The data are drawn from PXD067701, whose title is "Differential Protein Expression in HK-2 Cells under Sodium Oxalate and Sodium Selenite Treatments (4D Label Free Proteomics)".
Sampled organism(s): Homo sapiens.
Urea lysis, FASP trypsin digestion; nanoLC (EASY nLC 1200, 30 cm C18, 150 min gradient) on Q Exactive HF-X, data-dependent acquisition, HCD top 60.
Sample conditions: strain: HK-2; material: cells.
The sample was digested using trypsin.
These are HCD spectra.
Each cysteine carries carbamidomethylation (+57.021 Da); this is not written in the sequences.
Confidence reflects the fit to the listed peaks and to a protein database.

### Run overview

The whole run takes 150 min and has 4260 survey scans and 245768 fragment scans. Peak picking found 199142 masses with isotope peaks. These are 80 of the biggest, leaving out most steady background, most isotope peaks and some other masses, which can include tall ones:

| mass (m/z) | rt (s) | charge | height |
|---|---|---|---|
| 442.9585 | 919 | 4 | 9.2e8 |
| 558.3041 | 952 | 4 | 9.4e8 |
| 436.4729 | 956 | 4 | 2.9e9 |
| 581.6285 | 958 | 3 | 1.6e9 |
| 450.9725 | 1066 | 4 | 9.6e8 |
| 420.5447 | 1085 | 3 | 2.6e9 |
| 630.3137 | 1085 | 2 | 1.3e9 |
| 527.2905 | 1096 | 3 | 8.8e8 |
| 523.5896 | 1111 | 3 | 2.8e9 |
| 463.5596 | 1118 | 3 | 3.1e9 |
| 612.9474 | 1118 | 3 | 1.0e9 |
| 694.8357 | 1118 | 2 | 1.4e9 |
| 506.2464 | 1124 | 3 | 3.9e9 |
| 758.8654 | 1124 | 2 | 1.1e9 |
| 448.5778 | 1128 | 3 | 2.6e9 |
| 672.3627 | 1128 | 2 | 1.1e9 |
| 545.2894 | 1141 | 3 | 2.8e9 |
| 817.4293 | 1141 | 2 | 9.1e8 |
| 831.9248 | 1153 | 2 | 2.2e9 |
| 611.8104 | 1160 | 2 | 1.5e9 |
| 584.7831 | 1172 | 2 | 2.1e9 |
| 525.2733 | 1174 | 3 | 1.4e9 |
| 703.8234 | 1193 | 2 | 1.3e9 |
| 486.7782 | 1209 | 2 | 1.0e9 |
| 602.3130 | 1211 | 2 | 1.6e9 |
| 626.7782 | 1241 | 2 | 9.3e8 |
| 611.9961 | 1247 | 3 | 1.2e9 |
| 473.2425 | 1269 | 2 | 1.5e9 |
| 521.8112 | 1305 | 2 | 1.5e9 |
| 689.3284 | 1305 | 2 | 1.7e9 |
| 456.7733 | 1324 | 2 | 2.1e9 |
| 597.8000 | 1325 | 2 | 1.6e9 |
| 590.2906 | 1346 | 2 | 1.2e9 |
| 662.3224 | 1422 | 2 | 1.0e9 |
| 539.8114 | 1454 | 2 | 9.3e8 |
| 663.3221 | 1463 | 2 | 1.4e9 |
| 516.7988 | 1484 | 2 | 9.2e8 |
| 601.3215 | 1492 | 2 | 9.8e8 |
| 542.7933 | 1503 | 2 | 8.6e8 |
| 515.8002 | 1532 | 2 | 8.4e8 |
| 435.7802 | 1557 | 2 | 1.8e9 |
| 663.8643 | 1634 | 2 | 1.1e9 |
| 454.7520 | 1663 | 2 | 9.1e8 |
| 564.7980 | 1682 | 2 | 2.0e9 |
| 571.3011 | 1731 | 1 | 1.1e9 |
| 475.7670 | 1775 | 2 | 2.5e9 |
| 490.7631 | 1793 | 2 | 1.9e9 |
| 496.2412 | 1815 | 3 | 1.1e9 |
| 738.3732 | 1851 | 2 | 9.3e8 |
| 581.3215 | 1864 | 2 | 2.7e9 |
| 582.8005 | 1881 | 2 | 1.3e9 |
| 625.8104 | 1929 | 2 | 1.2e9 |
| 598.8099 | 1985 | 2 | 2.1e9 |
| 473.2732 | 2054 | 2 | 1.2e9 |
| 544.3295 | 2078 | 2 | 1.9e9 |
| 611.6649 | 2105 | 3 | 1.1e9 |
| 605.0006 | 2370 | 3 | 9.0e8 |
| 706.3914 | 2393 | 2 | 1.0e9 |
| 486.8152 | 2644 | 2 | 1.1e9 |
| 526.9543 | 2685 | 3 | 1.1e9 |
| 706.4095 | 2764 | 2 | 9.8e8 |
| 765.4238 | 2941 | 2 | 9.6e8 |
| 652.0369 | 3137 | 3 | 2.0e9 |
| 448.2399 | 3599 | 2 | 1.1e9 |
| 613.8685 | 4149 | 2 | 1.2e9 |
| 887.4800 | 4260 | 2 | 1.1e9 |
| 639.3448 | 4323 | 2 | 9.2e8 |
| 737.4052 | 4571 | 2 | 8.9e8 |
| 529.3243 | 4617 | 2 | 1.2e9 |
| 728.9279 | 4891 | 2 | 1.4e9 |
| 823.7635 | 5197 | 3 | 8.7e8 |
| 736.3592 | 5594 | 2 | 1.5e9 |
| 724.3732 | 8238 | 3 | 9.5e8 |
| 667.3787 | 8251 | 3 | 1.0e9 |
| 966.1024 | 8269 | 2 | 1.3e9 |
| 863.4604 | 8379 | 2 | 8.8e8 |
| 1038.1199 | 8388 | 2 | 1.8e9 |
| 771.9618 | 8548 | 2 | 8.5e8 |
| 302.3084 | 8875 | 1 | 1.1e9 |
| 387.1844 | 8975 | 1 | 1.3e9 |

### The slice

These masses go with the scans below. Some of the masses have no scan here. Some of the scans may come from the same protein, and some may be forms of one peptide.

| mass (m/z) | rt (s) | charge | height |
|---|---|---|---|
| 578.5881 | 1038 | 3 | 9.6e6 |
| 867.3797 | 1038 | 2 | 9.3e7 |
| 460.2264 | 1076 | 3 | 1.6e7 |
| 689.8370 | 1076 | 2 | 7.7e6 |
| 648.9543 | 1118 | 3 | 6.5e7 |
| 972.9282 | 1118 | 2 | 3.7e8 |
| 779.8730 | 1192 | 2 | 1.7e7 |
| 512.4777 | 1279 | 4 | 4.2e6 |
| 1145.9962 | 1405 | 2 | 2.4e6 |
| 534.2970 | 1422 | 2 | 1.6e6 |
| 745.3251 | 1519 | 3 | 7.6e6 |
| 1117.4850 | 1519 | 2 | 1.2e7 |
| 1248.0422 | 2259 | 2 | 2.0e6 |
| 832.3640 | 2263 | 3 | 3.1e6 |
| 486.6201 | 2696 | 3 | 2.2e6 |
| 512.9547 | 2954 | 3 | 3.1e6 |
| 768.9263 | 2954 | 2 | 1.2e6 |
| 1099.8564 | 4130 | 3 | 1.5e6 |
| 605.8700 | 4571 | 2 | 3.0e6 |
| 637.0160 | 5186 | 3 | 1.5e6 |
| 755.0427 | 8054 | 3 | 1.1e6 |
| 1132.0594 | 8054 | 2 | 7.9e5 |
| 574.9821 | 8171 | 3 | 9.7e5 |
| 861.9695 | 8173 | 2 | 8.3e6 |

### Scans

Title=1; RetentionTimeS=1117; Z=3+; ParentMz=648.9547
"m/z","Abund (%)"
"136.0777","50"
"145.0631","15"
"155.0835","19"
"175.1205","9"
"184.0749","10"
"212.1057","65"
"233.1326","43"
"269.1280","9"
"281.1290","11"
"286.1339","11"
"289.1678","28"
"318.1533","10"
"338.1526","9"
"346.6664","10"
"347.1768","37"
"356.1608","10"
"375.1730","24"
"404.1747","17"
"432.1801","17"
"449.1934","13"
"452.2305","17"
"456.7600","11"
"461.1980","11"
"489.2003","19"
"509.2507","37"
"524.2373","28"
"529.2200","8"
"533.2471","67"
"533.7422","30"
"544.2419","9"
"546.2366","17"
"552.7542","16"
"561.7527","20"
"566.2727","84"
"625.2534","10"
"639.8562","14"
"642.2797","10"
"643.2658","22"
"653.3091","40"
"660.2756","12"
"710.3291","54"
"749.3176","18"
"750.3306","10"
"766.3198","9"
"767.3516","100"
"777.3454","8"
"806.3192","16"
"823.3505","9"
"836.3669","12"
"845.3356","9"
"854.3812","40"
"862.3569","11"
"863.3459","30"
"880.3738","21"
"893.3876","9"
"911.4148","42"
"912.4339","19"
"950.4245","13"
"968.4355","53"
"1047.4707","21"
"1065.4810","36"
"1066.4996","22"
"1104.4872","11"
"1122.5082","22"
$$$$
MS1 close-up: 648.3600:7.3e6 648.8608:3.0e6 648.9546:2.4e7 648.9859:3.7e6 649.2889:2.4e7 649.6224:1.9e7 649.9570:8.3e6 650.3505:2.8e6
Proposed sequence: GGPYGGGNYGPGGSGGSGGYGGR
Match confidence: confident
Runners-up: none
Protein: Heterogeneous nuclear ribonucleoproteins A2/B1 (HNRNPA2B1, P22626)
Fragment ions: y1 at 175.1205 | y3 at 289.1678 | y4 at 452.2305 | y5 at 509.2507 | y6 at 566.2727 | y7 at 653.3091 | y8 at 710.3291 | y9 at 767.3516 | y10 at 854.3812 | y11 at 911.4148 | y12 at 968.4355 | y13 at 1065.4810 | y13(2+) at 533.2471 | y14 at 1122.5082 | y14(2+) at 561.7527 | b3 at 212.1057 | b4 at 375.1730 | b7 at 546.2366 | b8 at 660.2756 | b9 at 823.3505 | b10 at 880.3738 | y7-H2O(2+) at 318.1533 | y8-H2O(2+) at 346.6664 | y9-NH3 at 750.3306 | y10-H2O at 836.3669 | y11-H2O at 893.3876 | y12-H2O at 950.4245 | y13-H2O at 1047.4707 | y13-H2O(2+) at 524.2373 | y14-H2O at 1104.4872 | y14-H2O(2+) at 552.7542 | y19-NH3(2+) at 777.3454 | b8-H2O at 642.2797 | b9-NH3 at 806.3192 | b10-H2O at 862.3569 | b10-NH3 at 863.3459 | a4 at 347.1768 | parent-NH3(3+) at 643.2658 | int GS at 145.0631 | int GP at 155.0835 | int GPGG at 269.1280 | int PGGSG at 356.1608 | imm(Y) at 136.0777

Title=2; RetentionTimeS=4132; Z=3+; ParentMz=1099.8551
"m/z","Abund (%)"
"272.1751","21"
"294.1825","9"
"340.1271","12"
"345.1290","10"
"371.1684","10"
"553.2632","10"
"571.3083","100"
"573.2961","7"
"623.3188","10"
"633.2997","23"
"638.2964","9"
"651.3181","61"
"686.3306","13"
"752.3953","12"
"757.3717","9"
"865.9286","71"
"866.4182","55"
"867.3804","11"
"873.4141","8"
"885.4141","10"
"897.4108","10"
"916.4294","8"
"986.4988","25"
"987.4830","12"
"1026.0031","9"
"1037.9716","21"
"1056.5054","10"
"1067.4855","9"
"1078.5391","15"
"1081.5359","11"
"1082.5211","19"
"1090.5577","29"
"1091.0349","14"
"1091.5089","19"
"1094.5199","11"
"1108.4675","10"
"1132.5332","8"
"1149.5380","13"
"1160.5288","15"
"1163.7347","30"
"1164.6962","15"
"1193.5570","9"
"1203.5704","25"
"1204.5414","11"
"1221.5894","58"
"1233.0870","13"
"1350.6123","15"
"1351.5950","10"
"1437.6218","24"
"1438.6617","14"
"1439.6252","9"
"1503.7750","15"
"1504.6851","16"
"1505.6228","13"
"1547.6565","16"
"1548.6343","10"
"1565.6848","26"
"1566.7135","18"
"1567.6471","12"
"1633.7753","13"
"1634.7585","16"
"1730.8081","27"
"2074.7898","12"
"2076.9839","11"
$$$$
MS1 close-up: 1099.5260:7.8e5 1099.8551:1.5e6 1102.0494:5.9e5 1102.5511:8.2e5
Proposed sequence: HSDPTLPGTDSLPCSPPVSNSYTQADPMAPR selected as M+2
Match confidence: fairly confident
Runners-up: none
Protein: Rho family-interacting cell polarization regulator 1 (RIPOR1, Q6ZS17)
Fragment ions: y2 at 272.1751 | y5 at 571.3083 | y6 at 686.3306 | y7 at 757.3717 | y8 at 885.4141 | y10 at 1149.5380 | y12 at 1350.6123 | y13 at 1437.6218 | y15 at 1633.7753 | y16 at 1730.8081 | y16(2+) at 865.9286 | y19(2+) at 1037.9716 | y20(2+) at 1094.5199 | b3 at 340.1271 | b6 at 651.3181 | b12 at 1221.5894 | b15 at 1565.6848 | y10-NH3 at 1132.5332 | b6-H2O at 633.2997 | b12-H2O at 1203.5704 | b15-H2O at 1547.6565 | a6 at 623.3188 | int PPV at 294.1825 | int PCSPPV at 638.2964

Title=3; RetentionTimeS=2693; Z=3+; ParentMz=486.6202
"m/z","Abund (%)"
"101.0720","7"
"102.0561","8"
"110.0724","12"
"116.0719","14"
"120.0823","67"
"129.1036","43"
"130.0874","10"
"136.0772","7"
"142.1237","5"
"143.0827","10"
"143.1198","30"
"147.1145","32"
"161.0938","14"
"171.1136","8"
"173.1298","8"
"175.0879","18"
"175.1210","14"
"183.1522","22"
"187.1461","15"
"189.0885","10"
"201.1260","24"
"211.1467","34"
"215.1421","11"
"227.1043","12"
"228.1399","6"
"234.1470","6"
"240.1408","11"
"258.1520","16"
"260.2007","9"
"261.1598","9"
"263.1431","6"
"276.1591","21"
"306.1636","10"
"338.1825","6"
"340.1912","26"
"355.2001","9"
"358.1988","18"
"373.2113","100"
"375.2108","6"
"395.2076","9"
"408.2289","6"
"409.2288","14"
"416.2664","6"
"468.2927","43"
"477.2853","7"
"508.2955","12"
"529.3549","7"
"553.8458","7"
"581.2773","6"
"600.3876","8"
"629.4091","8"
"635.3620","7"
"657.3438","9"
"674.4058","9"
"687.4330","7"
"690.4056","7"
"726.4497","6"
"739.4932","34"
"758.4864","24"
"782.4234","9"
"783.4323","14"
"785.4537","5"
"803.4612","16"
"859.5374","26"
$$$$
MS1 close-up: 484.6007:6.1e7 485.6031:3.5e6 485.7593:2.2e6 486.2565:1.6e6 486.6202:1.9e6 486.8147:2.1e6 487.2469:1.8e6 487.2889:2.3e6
Proposed sequence: FWEQKPLLIQR
Match confidence: tentative
Runners-up: none
Protein: Ribosomal oxygenase 2 (RIOX2, Q8IUF8), if the peptide is right
Fragment ions: y1 at 175.1210 | y3 at 416.2664 | y4 at 529.3549 | y6 at 739.4932 | y9-H2O(2+) at 553.8458 | a2 at 306.1636 | imm(Q) at 101.0720 | imm(E) at 102.0561 | imm(F) at 120.0823

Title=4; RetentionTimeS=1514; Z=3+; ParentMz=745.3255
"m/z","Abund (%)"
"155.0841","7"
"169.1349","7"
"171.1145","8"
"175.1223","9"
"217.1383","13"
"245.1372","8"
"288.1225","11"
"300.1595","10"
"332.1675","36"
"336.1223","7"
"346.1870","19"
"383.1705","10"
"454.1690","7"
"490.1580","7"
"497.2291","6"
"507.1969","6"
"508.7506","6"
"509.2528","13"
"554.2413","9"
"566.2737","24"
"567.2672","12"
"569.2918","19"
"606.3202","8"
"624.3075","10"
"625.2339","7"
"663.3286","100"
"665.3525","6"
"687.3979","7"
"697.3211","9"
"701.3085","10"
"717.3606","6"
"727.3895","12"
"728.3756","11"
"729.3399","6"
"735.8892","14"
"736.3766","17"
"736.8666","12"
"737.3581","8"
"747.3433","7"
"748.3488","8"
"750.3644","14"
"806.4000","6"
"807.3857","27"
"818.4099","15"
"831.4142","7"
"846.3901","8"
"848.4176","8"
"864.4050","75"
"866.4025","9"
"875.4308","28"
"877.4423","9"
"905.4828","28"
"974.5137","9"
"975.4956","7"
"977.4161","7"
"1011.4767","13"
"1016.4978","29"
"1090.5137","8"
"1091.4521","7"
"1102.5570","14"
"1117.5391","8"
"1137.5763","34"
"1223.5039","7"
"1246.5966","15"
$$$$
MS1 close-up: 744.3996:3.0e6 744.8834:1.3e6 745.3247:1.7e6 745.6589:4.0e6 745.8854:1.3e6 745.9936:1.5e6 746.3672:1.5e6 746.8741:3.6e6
Proposed sequence: DGYNGYGGGPGGGNFGGSPGYGGGR
Match confidence: fairly confident
Runners-up: none
Protein: Heterogeneous nuclear ribonucleoproteins A2/B1 (HNRNPA2B1, P22626)
Fragment ions: y1 at 175.1223 | y4 at 346.1870 | y5 at 509.2528 | y6 at 566.2737 | y7 at 663.3286 | y7(2+) at 332.1675 | y8 at 750.3644 | y9 at 807.3857 | y10 at 864.4050 | y11 at 1011.4767 | y16(2+) at 697.3211 | b3 at 336.1223 | y10-H2O at 846.3901 | b5-NH3 at 490.1580 | int GP at 155.0841 | int PGGGN at 383.1705

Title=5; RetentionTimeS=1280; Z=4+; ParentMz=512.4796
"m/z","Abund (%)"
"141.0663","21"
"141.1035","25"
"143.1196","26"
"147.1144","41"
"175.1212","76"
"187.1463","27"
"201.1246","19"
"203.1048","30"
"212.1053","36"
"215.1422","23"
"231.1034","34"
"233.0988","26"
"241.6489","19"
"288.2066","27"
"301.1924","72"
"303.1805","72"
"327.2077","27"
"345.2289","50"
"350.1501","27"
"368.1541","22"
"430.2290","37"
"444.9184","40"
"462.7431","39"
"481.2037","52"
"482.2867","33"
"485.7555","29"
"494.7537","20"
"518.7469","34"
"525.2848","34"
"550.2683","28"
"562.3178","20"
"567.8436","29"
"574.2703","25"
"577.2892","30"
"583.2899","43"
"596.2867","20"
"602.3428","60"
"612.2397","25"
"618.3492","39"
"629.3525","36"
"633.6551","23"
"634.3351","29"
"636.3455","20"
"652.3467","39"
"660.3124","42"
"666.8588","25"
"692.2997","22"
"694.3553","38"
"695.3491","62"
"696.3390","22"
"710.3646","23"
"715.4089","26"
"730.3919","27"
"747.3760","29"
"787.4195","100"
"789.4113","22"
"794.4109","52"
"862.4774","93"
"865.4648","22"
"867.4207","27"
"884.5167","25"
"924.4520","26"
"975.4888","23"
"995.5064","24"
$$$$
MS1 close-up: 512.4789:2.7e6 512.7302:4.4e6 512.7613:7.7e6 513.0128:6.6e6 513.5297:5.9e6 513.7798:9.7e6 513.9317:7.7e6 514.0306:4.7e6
Proposed sequence: ETHMMGNEEETEFHGLR
Match confidence: confident
Runners-up: none
Protein: Ribosomal oxygenase 2 (RIOX2, Q8IUF8)
Fragment ions: y1 at 175.1212 | y2 at 288.2066 | y3 at 345.2289 | y4 at 482.2867 | y4(2+) at 241.6489 | y5 at 629.3525 | y7(2+) at 430.2290 | y8(2+) at 494.7537 | b2 at 231.1034 | y9-H2O(2+) at 550.2683 | b3-H2O at 350.1501 | b5-H2O at 612.2397 | a2 at 203.1048

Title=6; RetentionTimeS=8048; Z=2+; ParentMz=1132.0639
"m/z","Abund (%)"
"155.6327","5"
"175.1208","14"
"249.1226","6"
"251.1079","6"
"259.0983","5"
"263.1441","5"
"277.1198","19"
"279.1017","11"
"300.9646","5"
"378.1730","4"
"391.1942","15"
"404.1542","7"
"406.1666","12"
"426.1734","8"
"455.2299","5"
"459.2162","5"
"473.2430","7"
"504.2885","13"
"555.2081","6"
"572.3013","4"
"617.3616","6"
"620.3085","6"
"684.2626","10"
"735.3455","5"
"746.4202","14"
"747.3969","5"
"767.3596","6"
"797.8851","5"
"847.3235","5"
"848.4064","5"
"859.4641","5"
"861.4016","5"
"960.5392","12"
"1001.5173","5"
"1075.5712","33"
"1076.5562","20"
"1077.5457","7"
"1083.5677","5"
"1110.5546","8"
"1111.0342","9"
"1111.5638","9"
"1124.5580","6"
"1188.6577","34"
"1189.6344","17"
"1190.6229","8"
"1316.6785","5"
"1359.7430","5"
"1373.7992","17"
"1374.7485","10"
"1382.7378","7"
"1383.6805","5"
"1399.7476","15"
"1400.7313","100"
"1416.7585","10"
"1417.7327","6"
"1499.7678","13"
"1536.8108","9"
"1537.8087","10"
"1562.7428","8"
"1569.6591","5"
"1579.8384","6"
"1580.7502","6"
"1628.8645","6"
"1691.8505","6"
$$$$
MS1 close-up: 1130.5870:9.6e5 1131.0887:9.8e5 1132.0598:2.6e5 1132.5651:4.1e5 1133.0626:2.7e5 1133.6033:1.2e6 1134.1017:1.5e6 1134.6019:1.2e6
Proposed sequence: DYFEEYGK(carb)IDTIEIITDR
Match confidence: fairly confident
Runners-up: none
Protein: Heterogeneous nuclear ribonucleoproteins A2/B1 (HNRNPA2B1, P22626)
Fragment ions: y1 at 175.1208 | y3 at 391.1942 | y4 at 504.2885 | y5 at 617.3616 | y6 at 746.4202 | y8 at 960.5392 | y9 at 1075.5712 | y10 at 1188.6577 | y11 at 1359.7430 | y12 at 1416.7585 | y13 at 1579.8384 | b2 at 279.1017 | b3 at 426.1734 | b4 at 555.2081 | b5 at 684.2626 | b6 at 847.3235 | y12-NH3 at 1399.7476 | y14-NH3 at 1691.8505 | a2 at 251.1079 | int FEE at 406.1666

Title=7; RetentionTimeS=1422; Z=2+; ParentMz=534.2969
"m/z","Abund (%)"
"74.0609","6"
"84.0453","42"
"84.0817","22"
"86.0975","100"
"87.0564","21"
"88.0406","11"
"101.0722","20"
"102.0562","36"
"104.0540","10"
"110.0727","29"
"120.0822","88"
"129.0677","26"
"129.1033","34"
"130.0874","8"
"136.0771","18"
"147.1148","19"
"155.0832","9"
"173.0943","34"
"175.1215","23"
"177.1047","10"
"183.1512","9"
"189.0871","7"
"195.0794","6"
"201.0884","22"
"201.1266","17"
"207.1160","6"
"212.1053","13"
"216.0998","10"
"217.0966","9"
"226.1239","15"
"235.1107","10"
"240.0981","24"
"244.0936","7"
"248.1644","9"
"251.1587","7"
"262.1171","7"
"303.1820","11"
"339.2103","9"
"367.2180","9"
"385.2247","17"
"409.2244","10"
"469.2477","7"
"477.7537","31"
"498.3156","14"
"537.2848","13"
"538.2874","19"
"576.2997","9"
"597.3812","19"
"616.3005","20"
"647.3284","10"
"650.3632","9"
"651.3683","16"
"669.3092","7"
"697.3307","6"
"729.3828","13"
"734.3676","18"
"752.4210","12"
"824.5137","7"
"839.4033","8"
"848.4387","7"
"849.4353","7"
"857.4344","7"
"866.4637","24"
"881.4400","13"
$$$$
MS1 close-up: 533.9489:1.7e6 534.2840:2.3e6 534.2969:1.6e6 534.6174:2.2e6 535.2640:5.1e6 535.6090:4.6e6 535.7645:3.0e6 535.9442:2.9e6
Proposed sequence: LPQLPNEEK
Match confidence: fairly confident
Runners-up: none
Protein: Centrosomal protein of 170 kDa (CEP170, Q5SW79)
Fragment ions: y1 at 147.1148 | y5 at 616.3005 | y6 at 729.3828 | y7 at 857.4344 | y8(2+) at 477.7537 | b3 at 339.2103 | y1-H2O at 129.1033 | y1-NH3 at 130.0874 | y8-NH3(2+) at 469.2477 | a2 at 183.1512 | imm(E-H2O) at 84.0453 | imm(K-NH3) at 84.0817 | imm(L/I) at 86.0975 | imm(N) at 87.0564 | imm(Q) at 101.0722 | imm(E) at 102.0562

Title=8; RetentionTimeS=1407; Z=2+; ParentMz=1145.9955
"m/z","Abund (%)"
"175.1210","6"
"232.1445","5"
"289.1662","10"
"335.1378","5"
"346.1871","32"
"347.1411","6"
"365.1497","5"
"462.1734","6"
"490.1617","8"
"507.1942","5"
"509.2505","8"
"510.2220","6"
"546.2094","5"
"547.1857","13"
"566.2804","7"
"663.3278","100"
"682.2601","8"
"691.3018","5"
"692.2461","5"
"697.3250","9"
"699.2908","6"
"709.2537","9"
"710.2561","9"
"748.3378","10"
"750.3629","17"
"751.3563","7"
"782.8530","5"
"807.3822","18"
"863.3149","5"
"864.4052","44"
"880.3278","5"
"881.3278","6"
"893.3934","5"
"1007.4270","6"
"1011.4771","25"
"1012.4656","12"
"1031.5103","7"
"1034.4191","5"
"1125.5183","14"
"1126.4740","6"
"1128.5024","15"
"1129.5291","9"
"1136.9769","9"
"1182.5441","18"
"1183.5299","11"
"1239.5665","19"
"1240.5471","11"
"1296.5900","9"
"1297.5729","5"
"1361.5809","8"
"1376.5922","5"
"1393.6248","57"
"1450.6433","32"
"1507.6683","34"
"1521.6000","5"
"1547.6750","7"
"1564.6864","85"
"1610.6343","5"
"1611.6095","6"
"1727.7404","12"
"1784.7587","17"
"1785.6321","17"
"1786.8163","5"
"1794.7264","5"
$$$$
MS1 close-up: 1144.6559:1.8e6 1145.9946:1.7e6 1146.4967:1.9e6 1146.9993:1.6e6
Against scan 4, this peptide measures about 57.02 Da heavier. Shared peaks include that scan's y5, y6, y7, y8, y9, y10, y11 and y16(2+).
Proposed sequence: GDGYNGYGGGPGGGNFGGSPGYGGGR
Match confidence: confident
Runners-up: none
Protein: Heterogeneous nuclear ribonucleoproteins A2/B1 (HNRNPA2B1, P22626)
Fragment ions: y1 at 175.1210 | y2 at 232.1445 | y3 at 289.1662 | y4 at 346.1871 | y5 at 509.2505 | y6 at 566.2804 | y7 at 663.3278 | y8 at 750.3629 | y9 at 807.3822 | y10 at 864.4052 | y11 at 1011.4771 | y12 at 1125.5183 | y13 at 1182.5441 | y14 at 1239.5665 | y15 at 1296.5900 | y16 at 1393.6248 | y16(2+) at 697.3250 | y17 at 1450.6433 | y18 at 1507.6683 | y19 at 1564.6864 | y19(2+) at 782.8530 | y20 at 1727.7404 | b5 at 507.1942 | y16-NH3 at 1376.5922 | y19-NH3 at 1547.6750 | b5-NH3 at 490.1617 | b6-H2O at 546.2094 | b6-NH3 at 547.1857 | b7-H2O at 709.2537 | b7-NH3 at 710.2561 | b10-H2O at 880.3278 | b10-NH3 at 881.3278 | b12-H2O at 1034.4191 | b19-H2O at 1610.6343 | b19-NH3 at 1611.6095 | parent-H2O(2+) at 1136.9769 | int GYN at 335.1378

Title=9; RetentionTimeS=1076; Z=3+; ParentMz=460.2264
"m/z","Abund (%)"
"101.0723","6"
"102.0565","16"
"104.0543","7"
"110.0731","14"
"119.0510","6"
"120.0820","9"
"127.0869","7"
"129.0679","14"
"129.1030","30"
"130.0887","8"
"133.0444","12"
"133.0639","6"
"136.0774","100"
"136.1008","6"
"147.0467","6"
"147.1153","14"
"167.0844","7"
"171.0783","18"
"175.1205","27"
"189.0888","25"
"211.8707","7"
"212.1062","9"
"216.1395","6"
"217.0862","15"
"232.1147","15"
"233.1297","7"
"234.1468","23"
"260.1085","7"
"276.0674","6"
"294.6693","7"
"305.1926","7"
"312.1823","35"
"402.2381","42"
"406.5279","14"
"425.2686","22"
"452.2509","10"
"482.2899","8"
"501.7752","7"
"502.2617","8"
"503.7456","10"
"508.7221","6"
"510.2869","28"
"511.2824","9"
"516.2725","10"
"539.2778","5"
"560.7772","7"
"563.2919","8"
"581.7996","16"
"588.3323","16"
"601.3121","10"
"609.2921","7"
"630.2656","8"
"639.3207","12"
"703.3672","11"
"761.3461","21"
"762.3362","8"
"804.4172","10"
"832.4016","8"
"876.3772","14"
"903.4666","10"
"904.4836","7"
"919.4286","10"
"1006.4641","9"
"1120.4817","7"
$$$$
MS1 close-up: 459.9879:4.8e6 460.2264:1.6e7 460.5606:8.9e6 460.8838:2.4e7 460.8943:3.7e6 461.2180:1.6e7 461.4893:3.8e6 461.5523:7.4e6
Proposed sequence: TDCVVMRDPASK
Match confidence: confident
Runners-up: none
Protein: Heterogeneous nuclear ribonucleoproteins A2/B1 (HNRNPA2B1, P22626)
Fragment ions: y1 at 147.1153 | y2 at 234.1468 | y4 at 402.2381 | y7 at 804.4172 | y8 at 903.4666 | y8(2+) at 452.2509 | y9(2+) at 501.7752 | y10(2+) at 581.7996 | y11(2+) at 639.3207 | b2 at 217.0862 | y1-H2O at 129.1030 | y1-NH3 at 130.0887 | y2-H2O at 216.1395 | a2 at 189.0888 | imm(M) at 104.0543 | imm(C(cam)) at 133.0444

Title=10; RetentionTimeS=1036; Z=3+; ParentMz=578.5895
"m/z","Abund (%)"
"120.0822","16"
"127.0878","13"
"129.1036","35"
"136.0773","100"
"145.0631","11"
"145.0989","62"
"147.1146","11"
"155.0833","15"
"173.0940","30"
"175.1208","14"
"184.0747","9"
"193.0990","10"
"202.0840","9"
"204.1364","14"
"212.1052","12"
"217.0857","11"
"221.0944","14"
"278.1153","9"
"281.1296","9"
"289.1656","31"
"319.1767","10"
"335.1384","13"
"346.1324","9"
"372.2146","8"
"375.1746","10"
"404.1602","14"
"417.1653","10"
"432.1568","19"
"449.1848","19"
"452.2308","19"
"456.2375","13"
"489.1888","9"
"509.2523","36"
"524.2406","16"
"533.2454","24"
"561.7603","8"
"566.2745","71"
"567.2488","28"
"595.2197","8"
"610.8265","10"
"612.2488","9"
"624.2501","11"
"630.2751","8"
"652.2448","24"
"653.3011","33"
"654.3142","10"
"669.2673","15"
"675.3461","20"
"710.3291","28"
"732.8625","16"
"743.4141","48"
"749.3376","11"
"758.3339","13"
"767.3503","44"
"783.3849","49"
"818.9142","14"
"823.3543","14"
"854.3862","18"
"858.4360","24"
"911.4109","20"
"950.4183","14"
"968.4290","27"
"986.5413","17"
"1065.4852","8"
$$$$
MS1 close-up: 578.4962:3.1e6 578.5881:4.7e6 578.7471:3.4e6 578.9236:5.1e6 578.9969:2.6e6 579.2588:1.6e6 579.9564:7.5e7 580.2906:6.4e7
Relative to scan 1, the neutral mass is about 211.10 Da lighter. Shared peaks include that scan's y8, y9, y10, y11, y12, y13, y13(2+) and y14(2+). Shifted by that mass: that scan's b7 to 335.1384 (b4 here), b8 to 449.1848 (b5 here), b9 to 612.2488 (b6 here), b10 to 669.2673 (b7 here).
Proposed sequence: YGGGNYGPGGSGGSGGYGGR
Match confidence: confident
Runners-up: none
Protein: Heterogeneous nuclear ribonucleoproteins A2/B1 (HNRNPA2B1, P22626)
Fragment ions: y1 at 175.1208 | y3 at 289.1656 | y4 at 452.2308 | y5 at 509.2523 | y6 at 566.2745 | y7 at 653.3011 | y8 at 710.3291 | y9 at 767.3503 | y10 at 854.3862 | y11 at 911.4109 | y12 at 968.4290 | y13 at 1065.4852 | y13(2+) at 533.2454 | y14(2+) at 561.7603 | b2 at 221.0944 | b3 at 278.1153 | b4 at 335.1384 | b5 at 449.1848 | b6 at 612.2488 | b7 at 669.2673 | b9 at 823.3543 | y9-H2O at 749.3376 | y9-H2O(2+) at 375.1746 | y12-H2O at 950.4183 | y13-H2O(2+) at 524.2406 | b5-NH3 at 432.1568 | b6-NH3 at 595.2197 | b7-NH3 at 652.2448 | a2 at 193.0990 | int GP-CO at 127.0878 | int GS at 145.0631 | int GP at 155.0833 | int GGS-H2O at 184.0747 | int GGS at 202.0840 | int GPG at 212.1052 | imm(Y) at 136.0773

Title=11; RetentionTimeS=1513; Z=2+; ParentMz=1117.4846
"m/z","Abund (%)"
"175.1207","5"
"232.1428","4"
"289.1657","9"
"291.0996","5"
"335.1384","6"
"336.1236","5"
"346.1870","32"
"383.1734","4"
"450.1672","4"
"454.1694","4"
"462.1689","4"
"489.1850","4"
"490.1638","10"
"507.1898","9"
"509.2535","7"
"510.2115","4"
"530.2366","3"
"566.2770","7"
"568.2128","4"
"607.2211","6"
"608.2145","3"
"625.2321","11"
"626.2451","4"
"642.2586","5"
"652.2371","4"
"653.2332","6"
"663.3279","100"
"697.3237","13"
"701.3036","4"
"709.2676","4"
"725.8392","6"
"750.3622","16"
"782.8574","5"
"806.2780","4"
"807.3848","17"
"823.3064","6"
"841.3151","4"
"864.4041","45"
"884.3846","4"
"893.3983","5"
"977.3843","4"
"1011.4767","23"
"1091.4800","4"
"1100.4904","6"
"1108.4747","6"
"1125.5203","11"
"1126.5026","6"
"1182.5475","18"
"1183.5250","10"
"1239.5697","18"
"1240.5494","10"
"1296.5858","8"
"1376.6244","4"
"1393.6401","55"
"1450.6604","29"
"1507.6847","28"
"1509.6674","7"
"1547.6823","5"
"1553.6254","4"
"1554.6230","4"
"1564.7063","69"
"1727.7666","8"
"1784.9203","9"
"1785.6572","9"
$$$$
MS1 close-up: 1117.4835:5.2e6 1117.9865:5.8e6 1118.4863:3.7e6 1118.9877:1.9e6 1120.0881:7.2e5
The same neutral mass as scan 4, at another charge and at about the same time. Shared peaks include that scan's y5, y6, y7, y8, y9, y10, y11 and y16(2+).
Proposed sequence: DGYNGYGGGPGGGNFGGSPGYGGGR
Match confidence: confident
Runners-up: none
Protein: Heterogeneous nuclear ribonucleoproteins A2/B1 (HNRNPA2B1, P22626)
Fragment ions: y1 at 175.1207 | y2 at 232.1428 | y3 at 289.1657 | y4 at 346.1870 | y5 at 509.2535 | y6 at 566.2770 | y7 at 663.3279 | y8 at 750.3622 | y9 at 807.3848 | y10 at 864.4041 | y11 at 1011.4767 | y12 at 1125.5203 | y13 at 1182.5475 | y14 at 1239.5697 | y15 at 1296.5858 | y16 at 1393.6401 | y16(2+) at 697.3237 | y17 at 1450.6604 | y17(2+) at 725.8392 | y18 at 1507.6847 | y19 at 1564.7063 | y19(2+) at 782.8574 | y20 at 1727.7666 | b3 at 336.1236 | b4 at 450.1672 | b5 at 507.1898 | b9 at 841.3151 | y16-NH3 at 1376.6244 | y19-NH3 at 1547.6823 | y21-NH3(2+) at 884.3846 | b5-NH3 at 490.1638 | b6-H2O at 652.2371 | b6-NH3 at 653.2332 | b7-H2O at 709.2676 | b9-H2O at 823.3064 | b11-H2O at 977.3843 | b18-H2O at 1553.6254 | parent-H2O(2+) at 1108.4747 | int GYN at 335.1384 | int PGGGN at 383.1734 | b18-H2O isotope at 1554.6230

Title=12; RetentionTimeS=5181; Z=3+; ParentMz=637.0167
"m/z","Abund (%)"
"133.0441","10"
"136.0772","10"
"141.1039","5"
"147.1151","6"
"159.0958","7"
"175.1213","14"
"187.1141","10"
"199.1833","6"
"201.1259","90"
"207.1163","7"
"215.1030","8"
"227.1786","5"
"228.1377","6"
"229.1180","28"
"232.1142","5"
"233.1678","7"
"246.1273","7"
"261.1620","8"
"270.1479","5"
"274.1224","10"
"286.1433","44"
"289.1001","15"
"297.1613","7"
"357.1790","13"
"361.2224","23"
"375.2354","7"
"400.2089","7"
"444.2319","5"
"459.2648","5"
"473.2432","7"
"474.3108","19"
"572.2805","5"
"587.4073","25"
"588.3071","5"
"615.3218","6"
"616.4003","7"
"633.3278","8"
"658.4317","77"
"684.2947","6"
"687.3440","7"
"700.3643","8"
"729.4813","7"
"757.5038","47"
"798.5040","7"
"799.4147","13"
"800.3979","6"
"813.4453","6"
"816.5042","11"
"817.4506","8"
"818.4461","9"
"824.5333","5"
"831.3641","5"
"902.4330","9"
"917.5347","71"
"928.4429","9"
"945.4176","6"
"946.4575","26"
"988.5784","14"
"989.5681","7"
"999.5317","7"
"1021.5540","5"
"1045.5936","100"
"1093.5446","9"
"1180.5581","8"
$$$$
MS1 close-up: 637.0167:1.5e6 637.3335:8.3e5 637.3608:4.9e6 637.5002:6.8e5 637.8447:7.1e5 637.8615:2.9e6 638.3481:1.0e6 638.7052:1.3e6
Proposed sequence: KLFIGGLSFETT(-h2o)EESLR
Match confidence: doubtful
Runners-up: KLFIGGLSFET(-h2o)TEESLR [doubtful]
The fragments leave the site open.
Protein: Heterogeneous nuclear ribonucleoproteins A2/B1 (HNRNPA2B1, P22626), if the peptide is right
Fragment ions (best match): y1 at 175.1213 | y3 at 375.2354 | y5 at 633.3278 | y8 at 946.4575 | y10 at 1180.5581 | b7 at 729.4813 | b8 at 816.5042 | y5-H2O at 615.3218 | y7-H2O(2+) at 400.2089 | y8-H2O at 928.4429 | b8-H2O at 798.5040

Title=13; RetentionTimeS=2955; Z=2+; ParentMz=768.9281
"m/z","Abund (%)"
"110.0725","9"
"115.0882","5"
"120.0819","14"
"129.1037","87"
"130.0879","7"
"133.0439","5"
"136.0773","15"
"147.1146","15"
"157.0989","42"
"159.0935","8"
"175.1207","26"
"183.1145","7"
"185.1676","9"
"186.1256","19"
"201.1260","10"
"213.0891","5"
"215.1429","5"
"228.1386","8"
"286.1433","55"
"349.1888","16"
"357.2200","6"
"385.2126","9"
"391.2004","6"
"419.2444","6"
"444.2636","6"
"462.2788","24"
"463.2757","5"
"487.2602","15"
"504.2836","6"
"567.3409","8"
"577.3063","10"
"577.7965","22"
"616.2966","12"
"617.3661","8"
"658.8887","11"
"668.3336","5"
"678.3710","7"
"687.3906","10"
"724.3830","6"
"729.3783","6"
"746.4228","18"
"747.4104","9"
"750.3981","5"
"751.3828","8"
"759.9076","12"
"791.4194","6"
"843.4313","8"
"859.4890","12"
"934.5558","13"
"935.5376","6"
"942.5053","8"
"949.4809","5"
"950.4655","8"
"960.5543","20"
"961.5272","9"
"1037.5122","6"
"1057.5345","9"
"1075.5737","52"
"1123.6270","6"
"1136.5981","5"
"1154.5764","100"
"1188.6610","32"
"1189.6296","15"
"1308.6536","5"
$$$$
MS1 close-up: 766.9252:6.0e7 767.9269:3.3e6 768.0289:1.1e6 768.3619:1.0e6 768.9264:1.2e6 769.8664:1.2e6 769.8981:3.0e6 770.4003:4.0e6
Against scan 6, this peptide measures about 726.27 Da lighter. Recurring here: that scan's y1, y3, y4, y5, y6, y8, y9 and y10.
Proposed sequence: YGKIDTIEIITDR
Match confidence: confident
Runners-up: none
Protein: Heterogeneous nuclear ribonucleoproteins A2/B1 (HNRNPA2B1, P22626)
Fragment ions: y1 at 175.1207 | y3 at 391.2004 | y4 at 504.2836 | y5 at 617.3661 | y6 at 746.4228 | y7 at 859.4890 | y8 at 960.5543 | y9 at 1075.5737 | y10 at 1188.6610 | y11(2+) at 658.8887 | y12(2+) at 687.3906 | b3 at 349.1888 | b4 at 462.2788 | b5 at 577.3063 | b7 at 791.4194 | y4-NH3 at 487.2602 | y6-NH3 at 729.3783 | y12-H2O(2+) at 678.3710 | b4-H2O at 444.2636 | parent-H2O(2+) at 759.9076 | imm(Y) at 136.0773

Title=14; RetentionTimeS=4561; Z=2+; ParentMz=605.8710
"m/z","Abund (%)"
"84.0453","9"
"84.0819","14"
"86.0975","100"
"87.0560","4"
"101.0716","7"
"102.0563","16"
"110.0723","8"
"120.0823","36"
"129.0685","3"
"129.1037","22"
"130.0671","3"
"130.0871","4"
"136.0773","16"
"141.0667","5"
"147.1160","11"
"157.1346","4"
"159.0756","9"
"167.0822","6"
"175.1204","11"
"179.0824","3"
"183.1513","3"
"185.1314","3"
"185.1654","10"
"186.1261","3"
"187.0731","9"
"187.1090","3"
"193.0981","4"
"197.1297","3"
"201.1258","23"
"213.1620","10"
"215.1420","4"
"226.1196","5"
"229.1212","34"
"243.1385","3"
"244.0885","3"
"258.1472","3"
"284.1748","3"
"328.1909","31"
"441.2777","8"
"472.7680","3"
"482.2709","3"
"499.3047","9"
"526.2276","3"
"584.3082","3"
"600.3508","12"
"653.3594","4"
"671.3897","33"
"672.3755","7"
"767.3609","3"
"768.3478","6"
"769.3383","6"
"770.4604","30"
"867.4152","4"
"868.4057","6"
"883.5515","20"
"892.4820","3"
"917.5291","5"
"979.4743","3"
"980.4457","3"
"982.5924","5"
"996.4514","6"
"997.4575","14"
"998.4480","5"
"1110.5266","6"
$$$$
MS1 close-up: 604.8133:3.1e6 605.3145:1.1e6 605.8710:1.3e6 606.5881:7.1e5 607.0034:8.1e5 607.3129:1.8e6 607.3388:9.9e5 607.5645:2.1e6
Proposed sequence: DIVLVATPLNR
Match confidence: confident
Runners-up: none
Protein: Prenylcysteine oxidase 1 (PCYOX1, Q9UHG3)
Fragment ions: y1 at 175.1204 | y4 at 499.3047 | y5 at 600.3508 | y6 at 671.3897 | y7 at 770.4604 | y8 at 883.5515 | b2 at 229.1212 | b3 at 328.1909 | b4 at 441.2777 | y4-NH3 at 482.2709 | a2 at 201.1258 | int IV-CO at 185.1654 | int IV at 213.1620 | imm(L/I) at 86.0975 | imm(N) at 87.0560

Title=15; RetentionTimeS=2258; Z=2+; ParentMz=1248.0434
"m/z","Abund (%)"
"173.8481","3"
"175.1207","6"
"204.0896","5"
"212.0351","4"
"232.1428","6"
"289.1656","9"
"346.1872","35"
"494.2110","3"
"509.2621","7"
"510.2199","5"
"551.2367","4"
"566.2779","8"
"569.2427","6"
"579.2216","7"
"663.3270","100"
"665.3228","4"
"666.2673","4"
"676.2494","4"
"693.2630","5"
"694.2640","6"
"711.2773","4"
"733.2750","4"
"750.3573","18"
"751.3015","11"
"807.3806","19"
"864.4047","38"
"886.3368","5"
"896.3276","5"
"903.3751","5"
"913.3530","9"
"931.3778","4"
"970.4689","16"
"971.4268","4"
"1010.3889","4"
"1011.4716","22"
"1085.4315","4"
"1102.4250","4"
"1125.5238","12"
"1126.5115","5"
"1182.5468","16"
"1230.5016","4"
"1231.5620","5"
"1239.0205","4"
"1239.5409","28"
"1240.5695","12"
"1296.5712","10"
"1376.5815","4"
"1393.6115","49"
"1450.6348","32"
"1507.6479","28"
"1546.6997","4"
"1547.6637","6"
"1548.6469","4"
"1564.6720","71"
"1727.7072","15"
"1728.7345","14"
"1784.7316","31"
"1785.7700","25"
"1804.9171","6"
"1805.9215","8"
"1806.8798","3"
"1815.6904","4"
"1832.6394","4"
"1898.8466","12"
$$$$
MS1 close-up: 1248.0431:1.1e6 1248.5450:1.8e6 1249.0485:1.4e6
Compared with scan 8, the neutral mass is about 204.10 Da heavier. Recurring here: scan 8's y12, y13, y14, y15, y16, y17, y18 and y19. Moved by the same mass: that scan's b5 to 711.2773 (b7 here).
Proposed sequence: GFGDGYNGYGGGPGGGNFGGSPGYGGGR
Match confidence: confident
Runners-up: none
Protein: Heterogeneous nuclear ribonucleoproteins A2/B1 (HNRNPA2B1, P22626)
Fragment ions: y1 at 175.1207 | y2 at 232.1428 | y3 at 289.1656 | y4 at 346.1872 | y6 at 566.2779 | y7 at 663.3270 | y8 at 750.3573 | y9 at 807.3806 | y10 at 864.4047 | y11 at 1011.4716 | y12 at 1125.5238 | y13 at 1182.5468 | y14 at 1239.5409 | y15 at 1296.5712 | y16 at 1393.6115 | y17 at 1450.6348 | y18 at 1507.6479 | y19 at 1564.6720 | y22 at 1898.8466 | b7 at 711.2773 | b9 at 931.3778 | b12 at 1102.4250 | y16-NH3 at 1376.5815 | y19-H2O at 1546.6997 | y19-NH3 at 1547.6637 | b6-H2O at 579.2216 | b7-H2O at 693.2630 | b7-NH3 at 694.2640 | b9-H2O at 913.3530 | b20-H2O at 1727.7072 | b21-NH3 at 1815.6904 | a9 at 903.3751 | parent-H2O(2+) at 1239.0205

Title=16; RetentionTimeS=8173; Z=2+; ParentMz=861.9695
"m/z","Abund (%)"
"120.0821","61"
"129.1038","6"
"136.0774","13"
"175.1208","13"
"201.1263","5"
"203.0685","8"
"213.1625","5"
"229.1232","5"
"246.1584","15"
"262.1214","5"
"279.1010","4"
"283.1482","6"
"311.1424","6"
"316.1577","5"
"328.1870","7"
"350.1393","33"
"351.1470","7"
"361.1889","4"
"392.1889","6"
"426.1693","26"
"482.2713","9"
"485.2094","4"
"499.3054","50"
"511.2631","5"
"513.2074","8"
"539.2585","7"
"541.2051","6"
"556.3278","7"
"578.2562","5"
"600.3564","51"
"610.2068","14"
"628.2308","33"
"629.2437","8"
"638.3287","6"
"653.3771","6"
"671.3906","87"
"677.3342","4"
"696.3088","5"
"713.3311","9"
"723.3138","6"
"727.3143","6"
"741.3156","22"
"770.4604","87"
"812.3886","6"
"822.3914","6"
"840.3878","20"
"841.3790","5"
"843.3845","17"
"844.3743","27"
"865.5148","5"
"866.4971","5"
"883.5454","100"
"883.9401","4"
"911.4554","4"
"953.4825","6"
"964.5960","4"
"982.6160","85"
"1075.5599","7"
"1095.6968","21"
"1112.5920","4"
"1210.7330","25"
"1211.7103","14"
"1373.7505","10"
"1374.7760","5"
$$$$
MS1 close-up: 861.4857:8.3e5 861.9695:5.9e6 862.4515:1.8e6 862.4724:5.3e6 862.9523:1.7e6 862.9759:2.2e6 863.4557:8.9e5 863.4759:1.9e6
Against scan 14, the neutral mass is about 512.20 Da heavier. Shared peaks include scan 14's y1, y4, y5, y6, y7 and y8. Shifted by that mass: scan 14's b2 to 741.3156 (b6 here), b3 to 840.3878 (b7 here), b4 to 953.4825 (b8 here).
Proposed sequence: SDFYDIVLVATPLNR
Match confidence: confident
Runners-up: none
Protein: Prenylcysteine oxidase 1 (PCYOX1, Q9UHG3)
Fragment ions: y1 at 175.1208 | y4 at 499.3054 | y5 at 600.3564 | y6 at 671.3906 | y7 at 770.4604 | y8 at 883.5454 | y9 at 982.6160 | y10 at 1095.6968 | y11 at 1210.7330 | b2 at 203.0685 | b3 at 350.1393 | b4 at 513.2074 | b5 at 628.2308 | b6 at 741.3156 | b7 at 840.3878 | b8 at 953.4825 | y4-NH3 at 482.2713 | y6-H2O at 653.3771 | y9-H2O at 964.5960 | b6-H2O at 723.3138 | a4 at 485.2094 | a7 at 812.3886 | int IV at 213.1625 | int YD at 279.1010 | int FY-CO at 283.1482 | int FY at 311.1424 | int YDI at 392.1889 | int DFY at 426.1693 | int FYDI at 539.2585 | imm(F) at 120.0821 | imm(Y) at 136.0774

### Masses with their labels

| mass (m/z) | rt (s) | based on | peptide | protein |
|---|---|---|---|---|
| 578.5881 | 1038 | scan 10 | YGGGNYGPGGSGGSGGYGGR | HNRNPA2B1 |
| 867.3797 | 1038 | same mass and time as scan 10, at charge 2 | YGGGNYGPGGSGGSGGYGGR | HNRNPA2B1 |
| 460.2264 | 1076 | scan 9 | TDCVVMRDPASK | HNRNPA2B1 |
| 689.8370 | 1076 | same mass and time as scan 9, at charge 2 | TDCVVMRDPASK | HNRNPA2B1 |
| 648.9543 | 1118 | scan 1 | GGPYGGGNYGPGGSGGSGGYGGR | HNRNPA2B1 |
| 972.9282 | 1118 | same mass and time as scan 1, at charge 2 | GGPYGGGNYGPGGSGGSGGYGGR | HNRNPA2B1 |
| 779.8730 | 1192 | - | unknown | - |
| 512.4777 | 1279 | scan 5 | ETHMMGNEEETEFHGLR | RIOX2 |
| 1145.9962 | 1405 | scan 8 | GDGYNGYGGGPGGGNFGGSPGYGGGR | HNRNPA2B1 |
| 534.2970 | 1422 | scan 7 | LPQLPNEEK | CEP170 |
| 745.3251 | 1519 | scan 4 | DGYNGYGGGPGGGNFGGSPGYGGGR | HNRNPA2B1 |
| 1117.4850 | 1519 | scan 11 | DGYNGYGGGPGGGNFGGSPGYGGGR | HNRNPA2B1 |
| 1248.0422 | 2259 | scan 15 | GFGDGYNGYGGGPGGGNFGGSPGYGGGR | HNRNPA2B1 |
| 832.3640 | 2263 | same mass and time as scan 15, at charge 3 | GFGDGYNGYGGGPGGGNFGGSPGYGGGR | HNRNPA2B1 |
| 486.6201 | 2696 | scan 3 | FWEQKPLLIQR (only a guess) | RIOX2, if the peptide is right |
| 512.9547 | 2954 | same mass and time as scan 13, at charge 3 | YGKIDTIEIITDR | HNRNPA2B1 |
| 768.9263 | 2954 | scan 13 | YGKIDTIEIITDR | HNRNPA2B1 |
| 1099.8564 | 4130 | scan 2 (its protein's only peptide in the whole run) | HSDPTLPGTDSLPCSPPVSNSYTQADPMAPR selected as M+2 | RIPOR1 (rests on one peptide) |
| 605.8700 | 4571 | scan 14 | DIVLVATPLNR | PCYOX1 |
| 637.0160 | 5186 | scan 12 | KLFIGGLSFETT(-h2o)EESLR (only a guess) | HNRNPA2B1, if the peptide is right |
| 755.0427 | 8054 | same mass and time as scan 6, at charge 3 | DYFEEYGK(carb)IDTIEIITDR | HNRNPA2B1 |
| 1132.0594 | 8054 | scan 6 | DYFEEYGK(carb)IDTIEIITDR | HNRNPA2B1 |
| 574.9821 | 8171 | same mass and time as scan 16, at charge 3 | SDFYDIVLVATPLNR | PCYOX1 |
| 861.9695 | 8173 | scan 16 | SDFYDIVLVATPLNR | PCYOX1 |

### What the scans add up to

- Scans 1, 4, 6, 8, 9, 10, 11, 13 and 15: 8 peptides of Heterogeneous nuclear ribonucleoproteins A2/B1 (HNRNPA2B1, P22626). These scans cover residues 48-59, 130-147, 239-266 and 328-350 of its 353 residues. Scan 12 may belong here too.
- Scans 14 and 16: 2 peptides of Prenylcysteine oxidase 1 (PCYOX1, Q9UHG3). These scans cover residues 305-319 of its 505 residues.